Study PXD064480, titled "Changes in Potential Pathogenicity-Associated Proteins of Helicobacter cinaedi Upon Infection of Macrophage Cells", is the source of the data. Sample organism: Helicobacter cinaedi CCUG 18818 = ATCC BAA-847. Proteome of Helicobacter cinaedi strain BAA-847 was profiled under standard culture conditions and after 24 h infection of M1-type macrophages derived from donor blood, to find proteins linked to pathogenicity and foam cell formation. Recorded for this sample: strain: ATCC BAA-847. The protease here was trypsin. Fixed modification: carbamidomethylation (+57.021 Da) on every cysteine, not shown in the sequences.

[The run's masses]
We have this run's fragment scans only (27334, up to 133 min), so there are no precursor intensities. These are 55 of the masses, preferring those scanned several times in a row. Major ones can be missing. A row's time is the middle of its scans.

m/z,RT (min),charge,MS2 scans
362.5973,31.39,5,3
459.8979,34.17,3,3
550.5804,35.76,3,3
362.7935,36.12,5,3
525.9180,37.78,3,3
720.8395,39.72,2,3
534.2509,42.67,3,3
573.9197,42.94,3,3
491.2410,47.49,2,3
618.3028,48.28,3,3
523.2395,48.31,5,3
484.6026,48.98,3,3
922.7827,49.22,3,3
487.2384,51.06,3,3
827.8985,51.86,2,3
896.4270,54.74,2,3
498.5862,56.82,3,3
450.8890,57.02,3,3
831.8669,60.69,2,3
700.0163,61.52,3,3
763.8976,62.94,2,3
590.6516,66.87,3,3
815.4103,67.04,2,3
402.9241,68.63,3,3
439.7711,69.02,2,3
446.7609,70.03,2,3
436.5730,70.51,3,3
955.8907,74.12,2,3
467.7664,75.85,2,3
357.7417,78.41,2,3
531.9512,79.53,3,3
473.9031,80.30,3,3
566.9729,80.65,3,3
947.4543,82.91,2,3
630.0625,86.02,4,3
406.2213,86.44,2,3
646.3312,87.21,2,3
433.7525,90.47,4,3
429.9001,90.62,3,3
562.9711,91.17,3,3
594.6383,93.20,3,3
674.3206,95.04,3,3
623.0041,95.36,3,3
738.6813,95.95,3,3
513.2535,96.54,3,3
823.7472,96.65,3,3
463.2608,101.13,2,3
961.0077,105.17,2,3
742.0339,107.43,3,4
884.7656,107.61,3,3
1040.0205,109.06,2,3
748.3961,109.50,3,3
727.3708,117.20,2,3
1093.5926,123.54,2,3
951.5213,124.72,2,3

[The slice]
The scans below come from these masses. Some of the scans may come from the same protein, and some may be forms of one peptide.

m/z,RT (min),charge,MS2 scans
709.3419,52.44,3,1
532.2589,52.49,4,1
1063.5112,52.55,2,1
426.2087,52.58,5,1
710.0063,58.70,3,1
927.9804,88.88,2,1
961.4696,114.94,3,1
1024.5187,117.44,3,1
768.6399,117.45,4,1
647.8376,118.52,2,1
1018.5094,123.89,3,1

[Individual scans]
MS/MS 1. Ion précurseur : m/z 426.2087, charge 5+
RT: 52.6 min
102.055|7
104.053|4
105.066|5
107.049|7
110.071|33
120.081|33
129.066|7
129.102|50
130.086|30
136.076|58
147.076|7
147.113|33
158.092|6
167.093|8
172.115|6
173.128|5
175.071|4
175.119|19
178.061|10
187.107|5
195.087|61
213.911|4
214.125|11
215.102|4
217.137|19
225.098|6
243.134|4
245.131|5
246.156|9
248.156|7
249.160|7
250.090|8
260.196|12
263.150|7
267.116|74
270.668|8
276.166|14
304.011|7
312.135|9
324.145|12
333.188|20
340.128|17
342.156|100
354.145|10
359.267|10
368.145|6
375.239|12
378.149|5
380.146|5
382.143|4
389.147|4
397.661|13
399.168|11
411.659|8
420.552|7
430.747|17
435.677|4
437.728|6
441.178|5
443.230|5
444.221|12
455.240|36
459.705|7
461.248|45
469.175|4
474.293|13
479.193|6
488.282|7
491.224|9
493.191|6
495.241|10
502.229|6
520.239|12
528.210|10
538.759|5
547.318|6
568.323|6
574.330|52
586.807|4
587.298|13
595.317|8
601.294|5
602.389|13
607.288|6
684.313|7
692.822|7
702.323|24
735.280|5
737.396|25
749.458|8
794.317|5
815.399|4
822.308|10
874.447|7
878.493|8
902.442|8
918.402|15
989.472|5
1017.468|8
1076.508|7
Sequence: GHFLLSSGNHSDHYLQSAR via the M+1 peak
Conf.: very strong, 98%
Protein: Orotate phosphoribosyltransferase (pyrE, A0AAI8MM08)
Peak annotations: 110.071 [immonium H] | 120.081 [immonium F] | 136.076 [immonium Y] | 147.076 [SS-CO internal] | 158.092 [y1-NH3] | 167.093 [a2] | 175.071 [SS internal] | 175.119 [y1] | 195.087 [b2] | 225.098 [HS internal] | 246.156 [y2] | 324.145 [b3-H2O] | 333.188 [y3] | 342.156 [b3] | 437.728 [y7++] | 443.230 [y4-H2O] | 444.221 [y4-NH3] | 455.240 [b4] | 461.248 [y4] | 491.224 [y13+++] | 495.241 [y8++] | 520.239 [y14+++] | 538.759 [y9++] | 568.323 [b5] | 574.330 [y5] | 607.288 [y10++] | 684.313 [y12-NH3++] | 692.822 [y12++] | 737.396 [y6] | 874.447 [y7] | 989.472 [y8] | 1076.508 [y9]

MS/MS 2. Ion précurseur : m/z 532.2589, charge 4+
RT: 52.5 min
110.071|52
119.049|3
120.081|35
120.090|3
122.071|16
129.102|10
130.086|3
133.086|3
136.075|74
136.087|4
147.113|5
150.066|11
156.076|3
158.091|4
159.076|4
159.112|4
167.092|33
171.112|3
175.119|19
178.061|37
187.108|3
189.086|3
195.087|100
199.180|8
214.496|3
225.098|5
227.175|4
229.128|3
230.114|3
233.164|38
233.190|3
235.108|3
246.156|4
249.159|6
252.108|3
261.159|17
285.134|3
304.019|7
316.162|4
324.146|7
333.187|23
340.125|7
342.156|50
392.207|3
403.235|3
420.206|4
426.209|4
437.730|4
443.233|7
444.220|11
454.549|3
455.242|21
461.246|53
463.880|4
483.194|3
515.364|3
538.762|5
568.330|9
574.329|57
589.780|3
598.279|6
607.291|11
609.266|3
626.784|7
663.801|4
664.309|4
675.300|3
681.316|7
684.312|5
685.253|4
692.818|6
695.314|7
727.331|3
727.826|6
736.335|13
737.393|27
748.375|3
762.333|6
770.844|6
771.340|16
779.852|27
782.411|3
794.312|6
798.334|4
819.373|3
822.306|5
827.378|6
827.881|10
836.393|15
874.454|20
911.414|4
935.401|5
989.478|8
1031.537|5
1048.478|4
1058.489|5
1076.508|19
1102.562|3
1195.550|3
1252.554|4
Sequence: GHFLLSSGNHSDHYLQSAR
Conf.: very strong, 99%
Protein: Orotate phosphoribosyltransferase (pyrE, A0AAI8MM08)
Peak annotations: 110.071 [immonium H] | 120.081 [immonium F] | 136.075 [immonium Y] | 158.091 [y1-NH3] | 159.076 [SA internal] | 167.092 [a2] | 175.119 [y1] | 195.087 [b2] | 199.180 [LL-CO internal] | 225.098 [HS internal] | 227.175 [LL internal] | 229.128 [y2-NH3] | 233.164 [FL-CO internal] | 246.156 [y2] | 252.108 [NH internal] | 261.159 [FL internal] | 285.134 [HF internal] | 316.162 [y3-NH3] | 324.146 [b3-H2O] | 333.187 [y3] | 340.125 [HSD internal] | 342.156 [b3] | 437.730 [y7++] | 443.233 [y4-H2O] | 444.220 [y4-NH3] | 455.242 [b4] | 461.246 [y4] | 463.880 [b13+++] | 538.762 [y9++] | 574.329 [y5] | 598.279 [y10-H2O++] | 607.291 [y10++] | 626.784 [b12++] | 664.309 [y11++] | 684.312 [y12-NH3++] | 692.818 [y12++] | 695.314 [b13++] | 727.331 [y13-H2O++] | 727.826 [y13-NH3++] | 736.335 [y13++] | 737.393 [y6] | 770.844 [y14-H2O++] | 771.340 [y14-NH3++] | 779.852 [y14++] | 827.881 [y15-NH3++] | 836.393 [y15++] | 874.454 [y7] | 989.478 [y8] | 1058.489 [y9-H2O] | 1076.508 [y9] | 1195.550 [y10-H2O]

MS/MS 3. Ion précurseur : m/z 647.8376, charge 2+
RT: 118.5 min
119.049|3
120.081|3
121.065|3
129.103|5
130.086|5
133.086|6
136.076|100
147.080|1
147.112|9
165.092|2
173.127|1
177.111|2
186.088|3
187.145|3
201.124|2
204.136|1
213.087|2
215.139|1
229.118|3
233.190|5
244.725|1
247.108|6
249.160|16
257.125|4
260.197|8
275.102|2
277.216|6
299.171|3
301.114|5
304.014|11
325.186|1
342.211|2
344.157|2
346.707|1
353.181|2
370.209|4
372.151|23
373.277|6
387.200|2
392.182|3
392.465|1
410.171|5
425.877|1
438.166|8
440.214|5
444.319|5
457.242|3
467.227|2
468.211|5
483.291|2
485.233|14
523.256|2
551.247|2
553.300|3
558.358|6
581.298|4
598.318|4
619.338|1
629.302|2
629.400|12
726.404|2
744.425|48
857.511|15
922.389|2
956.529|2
Sequence: (-17.03)-QYYIDANALLK
Conf.: very strong, 99%
Protein: Orotate phosphoribosyltransferase (pyrE, A0AAI8MM08)
Peak annotations: 129.103 [y1-H2O] | 130.086 [y1-NH3] | 136.076 [immonium Y] | 147.112 [y1] | 186.088 [AN internal] | 201.124 [ID-CO internal] | 229.118 [ID internal] | 247.108 [a2] | 257.125 [ANA internal] | 260.197 [y2] | 275.102 [b2] | 299.171 [NAL internal] | 301.114 [DAN internal] | 370.209 [ANAL internal] | 372.151 [DANA internal] | 373.277 [y3] | 392.182 [YID internal] | 410.171 [a3] | 438.166 [b3] | 440.214 [YYI internal] | 444.319 [y4] | 523.256 [a4] | 551.247 [b4] | 558.358 [y5] | 629.400 [y6] | 726.404 [y7-H2O] | 744.425 [y7] | 857.511 [y8] | 922.389 [b8]

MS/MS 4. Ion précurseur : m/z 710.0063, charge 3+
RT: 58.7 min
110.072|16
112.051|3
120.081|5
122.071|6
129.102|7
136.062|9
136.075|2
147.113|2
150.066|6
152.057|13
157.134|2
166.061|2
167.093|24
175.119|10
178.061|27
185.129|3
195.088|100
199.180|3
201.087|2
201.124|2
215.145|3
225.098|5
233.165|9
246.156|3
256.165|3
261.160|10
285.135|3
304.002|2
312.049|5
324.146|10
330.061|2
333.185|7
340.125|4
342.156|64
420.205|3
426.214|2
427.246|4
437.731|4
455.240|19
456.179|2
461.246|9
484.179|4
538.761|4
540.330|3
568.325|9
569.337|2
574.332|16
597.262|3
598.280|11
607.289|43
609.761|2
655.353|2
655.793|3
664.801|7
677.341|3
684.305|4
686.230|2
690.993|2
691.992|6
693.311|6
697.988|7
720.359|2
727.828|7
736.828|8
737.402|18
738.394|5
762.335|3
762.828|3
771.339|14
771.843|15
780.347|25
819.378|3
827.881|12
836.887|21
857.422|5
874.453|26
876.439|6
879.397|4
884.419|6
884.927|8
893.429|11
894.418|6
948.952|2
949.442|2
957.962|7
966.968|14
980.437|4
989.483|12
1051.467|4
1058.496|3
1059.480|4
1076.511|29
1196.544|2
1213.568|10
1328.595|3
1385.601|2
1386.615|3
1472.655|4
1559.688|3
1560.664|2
Sequence: GHFLLSSGN(+0.98)HSDHYLQSAR via the M+1 peak
Conf.: strong, 90%
Protein: Orotate phosphoribosyltransferase (pyrE, A0AAI8MM08)
Peak annotations: 110.072 [immonium H] | 120.081 [immonium F] | 136.075 [immonium Y] | 167.093 [a2] | 175.119 [y1] | 195.088 [b2] | 201.124 [LS internal] | 225.098 [HS internal] | 233.165 [FL-CO internal] | 246.156 [y2] | 261.160 [FL internal] | 285.135 [HF internal] | 324.146 [b3-H2O] | 333.185 [y3] | 340.125 [N(+0.98)HS internal] | 342.156 [b3] | 427.246 [a4] | 437.731 [y7++] | 455.240 [b4] | 461.246 [y4] | 538.761 [y9++] | 540.330 [a5] | 568.325 [b5] | 574.332 [y5] | 598.280 [y10-H2O++] | 607.289 [y10++] | 655.353 [b6] | 655.793 [y11-H2O++] | 664.801 [y11++] | 684.305 [y12-H2O++] | 693.311 [y12++] | 720.359 [y6-NH3] | 727.828 [y13-H2O++] | 736.828 [y13++] | 737.402 [y6] | 771.339 [y14-H2O++] | 771.843 [y14-H2O++ M+1] | 780.347 [y14++] | 827.881 [y15-H2O++] | 836.887 [y15++] | 857.422 [y7-NH3] | 874.453 [y7] | 884.419 [y16-H2O++] | 884.927 [y16-NH3++] | 893.429 [y16++] | 957.962 [y17-H2O++] | 966.968 [y17++] | 989.483 [y8] | 1058.496 [y9-H2O] | 1059.480 [y9-NH3] | 1076.511 [y9] | 1196.544 [y10-NH3] | 1213.568 [y10] | 1328.595 [y11] | 1472.655 [y13] | 1559.688 [y14]

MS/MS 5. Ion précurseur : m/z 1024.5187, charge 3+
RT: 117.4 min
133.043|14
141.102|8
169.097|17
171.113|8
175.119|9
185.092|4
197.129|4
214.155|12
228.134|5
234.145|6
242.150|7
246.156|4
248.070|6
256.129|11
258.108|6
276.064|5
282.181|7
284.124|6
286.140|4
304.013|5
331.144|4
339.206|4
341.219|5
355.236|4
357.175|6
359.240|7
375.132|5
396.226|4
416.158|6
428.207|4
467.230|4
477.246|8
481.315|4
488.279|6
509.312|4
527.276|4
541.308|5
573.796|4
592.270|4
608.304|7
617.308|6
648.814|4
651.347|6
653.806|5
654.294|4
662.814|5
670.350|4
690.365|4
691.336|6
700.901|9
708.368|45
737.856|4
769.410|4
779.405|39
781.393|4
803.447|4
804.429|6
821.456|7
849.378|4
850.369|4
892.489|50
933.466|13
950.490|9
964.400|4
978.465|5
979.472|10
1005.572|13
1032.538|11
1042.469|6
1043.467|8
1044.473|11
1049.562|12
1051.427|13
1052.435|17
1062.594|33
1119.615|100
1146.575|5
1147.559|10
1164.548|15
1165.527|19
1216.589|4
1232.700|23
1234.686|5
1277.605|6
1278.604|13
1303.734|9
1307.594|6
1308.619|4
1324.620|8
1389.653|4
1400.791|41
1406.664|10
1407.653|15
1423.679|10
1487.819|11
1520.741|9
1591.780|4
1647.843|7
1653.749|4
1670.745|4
Sequence: QILESHIEVDCVCSPALGGILAGYELAR via the M+1 peak
Conf.: very strong, 99%
Protein: Orotate phosphoribosyltransferase (pyrE, A0AAI8MM08)
Peak annotations: 133.043 [immonium C(cam)] | 141.102 [PA-CO internal] | 169.097 [PA internal] | 171.113 [LG internal] | 175.119 [y1] | 185.092 [SP internal] | 214.155 [a2] | 228.134 [LGG internal] | 242.150 [b2] | 246.156 [y2] | 248.070 [CS internal] | 256.129 [SPA internal] | 276.064 [DC internal] | 282.181 [PAL internal] | 341.219 [LGGI internal] | 355.236 [b3] | 359.240 [y3] | 375.132 [VDC internal] | 396.226 [PALGG internal] | 416.158 [CSPA internal] | 488.279 [y4] | 509.312 [PALGGI internal] | 573.796 [b10-H2O++] | 651.347 [y5] | 653.806 [b11-H2O++] | 662.814 [b11++] | 691.336 [b6-NH3] | 700.901 [y14++] | 708.368 [b6] | 779.405 [y7] | 803.447 [b7-H2O] | 804.429 [b7-NH3] | 821.456 [b7] | 892.489 [y8] | 933.466 [b8-NH3] | 950.490 [b8] | 1005.572 [y9] | 1032.538 [b9-NH3] | 1049.562 [b9] | 1062.594 [y10] | 1119.615 [y11] | 1146.575 [b21++] | 1147.559 [b10-NH3] | 1232.700 [y12] | 1303.734 [y13] | 1307.594 [b11-NH3] | 1324.620 [b11] | 1400.791 [y14] | 1406.664 [b12-NH3] | 1423.679 [b12] | 1487.819 [y15] | 1647.843 [y16] | 1670.745 [b14]

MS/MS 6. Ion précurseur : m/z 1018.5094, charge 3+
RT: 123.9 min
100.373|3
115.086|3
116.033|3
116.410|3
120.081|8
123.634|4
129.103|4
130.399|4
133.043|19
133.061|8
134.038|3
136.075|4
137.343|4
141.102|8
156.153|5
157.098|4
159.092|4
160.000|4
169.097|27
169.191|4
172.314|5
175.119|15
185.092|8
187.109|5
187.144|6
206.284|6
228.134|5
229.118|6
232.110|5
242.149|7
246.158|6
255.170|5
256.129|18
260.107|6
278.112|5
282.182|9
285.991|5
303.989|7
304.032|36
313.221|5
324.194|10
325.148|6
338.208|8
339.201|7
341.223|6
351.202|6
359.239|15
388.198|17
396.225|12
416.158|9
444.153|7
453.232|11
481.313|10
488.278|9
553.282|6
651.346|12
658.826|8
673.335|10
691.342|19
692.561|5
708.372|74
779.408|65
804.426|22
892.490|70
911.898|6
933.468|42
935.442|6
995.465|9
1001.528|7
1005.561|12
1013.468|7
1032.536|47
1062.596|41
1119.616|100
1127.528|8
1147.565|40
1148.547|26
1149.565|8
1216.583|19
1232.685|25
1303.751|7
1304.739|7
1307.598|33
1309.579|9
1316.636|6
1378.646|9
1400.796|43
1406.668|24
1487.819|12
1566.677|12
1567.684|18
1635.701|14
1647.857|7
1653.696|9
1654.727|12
Sequence: (-17.03)-QILESHIEVDCVCSPALGGILAGYELAR
Conf.: very strong, 99%
Protein: Orotate phosphoribosyltransferase (pyrE, A0AAI8MM08)
Peak annotations: 133.043 [immonium C(cam)] | 136.075 [immonium Y] | 141.102 [PA-CO internal] | 157.098 [SP-CO internal] | 169.097 [PA internal] | 175.119 [y1] | 185.092 [SP internal] | 228.134 [LGG internal] | 229.118 [EV internal] | 232.110 [CV-CO internal] | 242.149 [ALG internal] | 246.158 [y2] | 256.129 [SPA internal] | 260.107 [CV internal] | 282.182 [PAL internal] | 338.208 [b3] | 339.201 [PALG internal] | 359.239 [y3] | 396.225 [PALGG internal] | 416.158 [CSPA internal] | 488.278 [y4] | 651.346 [y5] | 673.335 [b6-H2O] | 691.342 [b6] | 708.372 [y6] | 779.408 [y7] | 804.426 [b7] | 892.490 [y8] | 933.468 [b8] | 1005.561 [y9] | 1032.536 [b9] | 1062.596 [y10] | 1119.616 [y11] | 1147.565 [b10] | 1232.685 [y12] | 1303.751 [y13] | 1307.598 [b11] | 1400.796 [y14] | 1406.668 [b12] | 1487.819 [y15] | 1566.677 [b13] | 1567.684 [b13 M+1] | 1635.701 [b14-H2O] | 1647.857 [y16]

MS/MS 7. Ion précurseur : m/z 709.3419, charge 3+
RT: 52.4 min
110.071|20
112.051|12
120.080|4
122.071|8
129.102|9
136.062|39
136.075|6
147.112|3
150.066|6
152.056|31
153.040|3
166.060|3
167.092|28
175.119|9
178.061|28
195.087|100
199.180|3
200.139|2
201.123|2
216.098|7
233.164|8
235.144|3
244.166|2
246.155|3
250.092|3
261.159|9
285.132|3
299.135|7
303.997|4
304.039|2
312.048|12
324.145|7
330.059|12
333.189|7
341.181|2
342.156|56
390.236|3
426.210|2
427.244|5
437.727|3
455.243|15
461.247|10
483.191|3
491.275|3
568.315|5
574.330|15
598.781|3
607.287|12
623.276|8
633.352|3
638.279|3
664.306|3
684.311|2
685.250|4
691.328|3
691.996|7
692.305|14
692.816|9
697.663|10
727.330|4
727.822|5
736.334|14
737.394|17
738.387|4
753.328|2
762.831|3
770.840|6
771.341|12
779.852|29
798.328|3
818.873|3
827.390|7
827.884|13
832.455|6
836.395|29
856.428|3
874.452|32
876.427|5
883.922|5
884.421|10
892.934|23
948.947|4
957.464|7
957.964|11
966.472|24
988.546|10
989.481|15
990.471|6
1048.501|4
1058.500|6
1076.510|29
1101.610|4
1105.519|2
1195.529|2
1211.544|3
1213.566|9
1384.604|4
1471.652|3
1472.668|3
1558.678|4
Same neutral mass as scan 2, at another charge and at about the same time. Shared peaks include scan 2's y8, y9, y10++, y11++, y12++, y13++, y14++ and y15++.
Sequence: GHFLLSSGNHSDHYLQSAR
Conf.: very strong, 99%
Protein: Orotate phosphoribosyltransferase (pyrE, A0AAI8MM08)
Peak annotations: 110.071 [immonium H] | 120.080 [immonium F] | 136.075 [immonium Y] | 167.092 [a2] | 175.119 [y1] | 195.087 [b2] | 201.123 [LS internal] | 216.098 [QS internal] | 233.164 [FL-CO internal] | 246.155 [y2] | 261.159 [FL internal] | 285.132 [HF internal] | 324.145 [b3-H2O] | 333.189 [y3] | 342.156 [b3] | 427.244 [a4] | 437.727 [y7++] | 455.243 [b4] | 461.247 [y4] | 568.315 [b5] | 574.330 [y5] | 598.781 [y10-NH3++] | 607.287 [y10++] | 664.306 [y11++] | 684.311 [y12-NH3++] | 692.816 [y12++] | 727.330 [y13-H2O++] | 727.822 [y13-NH3++] | 736.334 [y13++] | 737.394 [y6] | 770.840 [y14-H2O++] | 771.341 [y14-NH3++] | 779.852 [y14++] | 827.390 [y15-H2O++] | 827.884 [y15-NH3++] | 836.395 [y15++] | 874.452 [y7] | 883.922 [y16-H2O++] | 884.421 [y16-NH3++] | 892.934 [y16++] | 957.464 [y17-H2O++] | 957.964 [y17-NH3++] | 966.472 [y17++] | 989.481 [y8] | 1058.500 [y9-H2O] | 1076.510 [y9] | 1213.566 [y10] | 1471.652 [y13] | 1472.668 [y13 M+1] | 1558.678 [y14]

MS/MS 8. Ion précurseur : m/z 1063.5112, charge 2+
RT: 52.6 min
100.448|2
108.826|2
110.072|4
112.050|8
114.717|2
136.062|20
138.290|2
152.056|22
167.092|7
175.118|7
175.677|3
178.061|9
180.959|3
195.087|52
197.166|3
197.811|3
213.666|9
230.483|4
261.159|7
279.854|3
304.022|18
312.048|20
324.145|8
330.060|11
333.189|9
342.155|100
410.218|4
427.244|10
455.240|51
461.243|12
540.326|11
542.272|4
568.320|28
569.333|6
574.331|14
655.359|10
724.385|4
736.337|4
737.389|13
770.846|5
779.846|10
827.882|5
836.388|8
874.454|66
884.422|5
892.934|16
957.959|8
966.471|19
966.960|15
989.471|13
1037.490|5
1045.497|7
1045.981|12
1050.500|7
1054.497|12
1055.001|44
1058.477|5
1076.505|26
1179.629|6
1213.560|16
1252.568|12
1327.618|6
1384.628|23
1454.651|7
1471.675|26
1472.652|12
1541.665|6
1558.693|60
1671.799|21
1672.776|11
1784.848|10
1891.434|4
The same neutral mass as scan 2, at another charge and at about the same time. The peaks in common include that scan's y5, y6, y7, y8, y9, y13++, y14++ and y15++.
Sequence: GHFLLSSGNHSDHYLQSAR
Conf.: very strong, 99%
Protein: Orotate phosphoribosyltransferase (pyrE, A0AAI8MM08)
Peak annotations: 110.072 [immonium H] | 167.092 [a2] | 175.118 [y1] | 195.087 [b2] | 261.159 [FL internal] | 324.145 [b3-H2O] | 333.189 [y3] | 342.155 [b3] | 427.244 [a4] | 455.240 [b4] | 461.243 [y4] | 540.326 [a5] | 542.272 [HYLQ internal] | 568.320 [b5] | 574.331 [y5] | 655.359 [b6] | 724.385 [b7-H2O] | 736.337 [y13++] | 737.389 [y6] | 770.846 [y14-H2O++] | 779.846 [y14++] | 827.882 [y15-NH3++] | 836.388 [y15++] | 874.454 [y7] | 884.422 [y16-NH3++] | 892.934 [y16++] | 957.959 [y17-NH3++] | 966.471 [y17++] | 989.471 [y8] | 1050.500 [b10] | 1054.497 [parent-H2O++] | 1055.001 [parent-NH3++] | 1076.505 [y9] | 1213.560 [y10] | 1252.568 [b12] | 1327.618 [y11] | 1384.628 [y12] | 1454.651 [y13-NH3] | 1471.675 [y13] | 1541.665 [y14-NH3] | 1558.693 [y14] | 1671.799 [y15] | 1784.848 [y16]

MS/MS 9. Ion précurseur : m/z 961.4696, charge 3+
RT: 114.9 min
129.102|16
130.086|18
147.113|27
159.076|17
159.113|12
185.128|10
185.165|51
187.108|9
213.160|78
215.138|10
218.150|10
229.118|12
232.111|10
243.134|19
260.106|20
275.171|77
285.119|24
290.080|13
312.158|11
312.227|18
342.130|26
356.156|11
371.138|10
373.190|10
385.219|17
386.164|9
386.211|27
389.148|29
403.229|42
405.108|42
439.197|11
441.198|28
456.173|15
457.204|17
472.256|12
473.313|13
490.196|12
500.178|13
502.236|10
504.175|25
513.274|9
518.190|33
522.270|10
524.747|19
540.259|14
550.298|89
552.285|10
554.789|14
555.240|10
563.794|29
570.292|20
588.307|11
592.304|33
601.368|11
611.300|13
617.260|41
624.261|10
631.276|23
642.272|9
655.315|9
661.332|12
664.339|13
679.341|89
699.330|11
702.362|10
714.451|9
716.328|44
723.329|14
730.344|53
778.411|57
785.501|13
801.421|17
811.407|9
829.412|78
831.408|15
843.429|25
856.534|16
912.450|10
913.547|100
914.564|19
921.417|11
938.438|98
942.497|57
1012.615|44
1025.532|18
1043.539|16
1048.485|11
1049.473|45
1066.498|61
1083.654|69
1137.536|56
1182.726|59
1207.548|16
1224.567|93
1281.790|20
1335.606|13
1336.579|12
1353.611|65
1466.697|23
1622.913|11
Sequence: VLVCEDIITTGGSALESAQCVEFQGAK
Conf.: very strong, 99%
Protein: Orotate phosphoribosyltransferase (pyrE, A0AAI8MM08)
Peak annotations: 129.102 [y1-H2O] | 130.086 [y1-NH3] | 147.113 [y1] | 159.076 [TG internal] | 185.128 [AL internal] | 185.165 [a2] | 213.160 [b2] | 215.138 [IT internal] | 218.150 [y2] | 229.118 [DI internal] | 232.111 [VC-CO internal] | 243.134 [LE internal] | 260.106 [VC internal] | 275.171 [y3] | 290.080 [CE internal] | 312.227 [b3] | 371.138 [VCE-H2O internal] | 373.190 [LVC internal] | 385.219 [y4-H2O] | 389.148 [VCE internal] | 403.229 [y4] | 405.108 [CED internal] | 472.256 [b4] | 502.236 [LVCE internal] | 504.175 [VCED internal] | 518.190 [CEDI internal] | 524.747 [y9-H2O++] | 550.298 [y5] | 661.332 [y6-H2O] | 679.341 [y6] | 716.328 [b6] | 778.411 [y7] | 801.421 [a7] | 811.407 [b7-H2O] | 829.412 [b7] | 921.417 [y8-NH3] | 938.438 [y8] | 942.497 [b8] | 1025.532 [b9-H2O] | 1043.539 [b9] | 1048.485 [y9-H2O] | 1049.473 [y9-NH3] | 1066.498 [y9] | 1137.536 [y10] | 1207.548 [y11-NH3] | 1224.567 [y11] | 1336.579 [y12-NH3] | 1353.611 [y12] | 1466.697 [y13]

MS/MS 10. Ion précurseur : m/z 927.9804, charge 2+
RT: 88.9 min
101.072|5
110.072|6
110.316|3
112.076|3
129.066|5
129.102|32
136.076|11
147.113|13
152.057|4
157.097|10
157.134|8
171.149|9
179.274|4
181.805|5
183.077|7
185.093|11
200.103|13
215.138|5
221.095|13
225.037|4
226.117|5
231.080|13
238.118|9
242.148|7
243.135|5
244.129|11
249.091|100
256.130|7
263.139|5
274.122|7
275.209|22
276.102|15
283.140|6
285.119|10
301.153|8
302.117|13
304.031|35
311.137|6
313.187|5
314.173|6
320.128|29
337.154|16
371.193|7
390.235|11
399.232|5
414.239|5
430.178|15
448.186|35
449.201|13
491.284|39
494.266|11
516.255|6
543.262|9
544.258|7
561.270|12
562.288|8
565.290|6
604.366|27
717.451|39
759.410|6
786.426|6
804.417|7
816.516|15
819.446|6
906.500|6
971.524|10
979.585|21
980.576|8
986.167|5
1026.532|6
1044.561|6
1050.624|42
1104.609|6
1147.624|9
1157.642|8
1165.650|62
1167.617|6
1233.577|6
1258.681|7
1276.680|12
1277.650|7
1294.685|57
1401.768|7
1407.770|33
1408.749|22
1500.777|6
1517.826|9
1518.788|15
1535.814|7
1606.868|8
Sequence: unknown

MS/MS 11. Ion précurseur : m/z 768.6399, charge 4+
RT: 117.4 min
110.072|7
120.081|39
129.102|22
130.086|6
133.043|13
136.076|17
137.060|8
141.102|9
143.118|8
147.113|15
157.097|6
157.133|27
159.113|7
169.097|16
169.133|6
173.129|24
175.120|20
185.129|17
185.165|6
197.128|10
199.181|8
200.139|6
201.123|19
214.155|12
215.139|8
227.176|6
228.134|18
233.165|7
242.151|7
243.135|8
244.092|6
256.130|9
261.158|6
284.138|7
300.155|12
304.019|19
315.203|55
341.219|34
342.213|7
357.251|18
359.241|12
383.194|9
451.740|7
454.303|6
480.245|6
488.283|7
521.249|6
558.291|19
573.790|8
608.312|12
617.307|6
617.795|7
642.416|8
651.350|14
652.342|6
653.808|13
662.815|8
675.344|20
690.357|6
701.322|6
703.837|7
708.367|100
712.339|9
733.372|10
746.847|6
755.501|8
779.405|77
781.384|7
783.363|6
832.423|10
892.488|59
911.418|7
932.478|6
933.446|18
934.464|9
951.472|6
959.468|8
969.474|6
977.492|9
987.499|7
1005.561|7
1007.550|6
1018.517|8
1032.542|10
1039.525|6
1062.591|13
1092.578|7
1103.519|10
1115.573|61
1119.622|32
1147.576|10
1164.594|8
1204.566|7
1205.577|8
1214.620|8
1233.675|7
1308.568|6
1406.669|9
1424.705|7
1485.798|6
Sequence: QILESHIEVDCVCSPALGGILAGYELAR via the M+1 peak
Conf.: very strong, 99%
Protein: Orotate phosphoribosyltransferase (pyrE, A0AAI8MM08)
Peak annotations: 110.072 [immonium H] | 133.043 [immonium C(cam)] | 136.076 [immonium Y] | 175.120 [y1] | 214.155 [a2] | 228.134 [LGG internal] | 242.151 [b2] | 256.130 [SPA internal] | 341.219 [LGGI internal] | 342.213 [y3-NH3] | 359.241 [y3] | 488.283 [y4] | 573.790 [b10-H2O++] | 651.350 [y5] | 653.808 [b11-H2O++] | 662.815 [b11++] | 690.357 [b6-H2O] | 703.837 [b12-NH3++] | 708.367 [b6] | 712.339 [b12++] | 779.405 [y7] | 783.363 [b13-H2O++] | 892.488 [y8] | 911.418 [b16-NH3++] | 932.478 [b8-H2O] | 1005.561 [y9] | 1032.542 [b9-NH3] | 1062.591 [y10] | 1119.622 [y11] | 1147.576 [b10-NH3] | 1164.594 [b10] | 1406.669 [b12-NH3]

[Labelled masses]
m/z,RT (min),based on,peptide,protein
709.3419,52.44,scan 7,GHFLLSSGNHSDHYLQSAR,pyrE
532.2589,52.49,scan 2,GHFLLSSGNHSDHYLQSAR,pyrE
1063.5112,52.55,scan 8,GHFLLSSGNHSDHYLQSAR,pyrE
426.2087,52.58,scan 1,GHFLLSSGNHSDHYLQSAR via the M+1 peak,pyrE
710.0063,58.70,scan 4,GHFLLSSGN(+0.98)HSDHYLQSAR via the M+1 peak,pyrE
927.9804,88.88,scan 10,unknown,-
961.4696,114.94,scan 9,VLVCEDIITTGGSALESAQCVEFQGAK,pyrE
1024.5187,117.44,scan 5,QILESHIEVDCVCSPALGGILAGYELAR via the M+1 peak,pyrE
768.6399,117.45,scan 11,QILESHIEVDCVCSPALGGILAGYELAR via the M+1 peak,pyrE
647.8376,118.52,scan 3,(-17.03)-QYYIDANALLK,pyrE
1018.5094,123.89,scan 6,(-17.03)-QILESHIEVDCVCSPALGGILAGYELAR,pyrE

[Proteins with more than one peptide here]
- Scans 1, 2, 3, 4, 5, 6, 7, 8, 9 and 11: 4 peptides of Orotate phosphoribosyltransferase (pyrE, A0AAI8MM08). These scans cover residues 6-35, 53-80 and 110-136 of its 204 residues.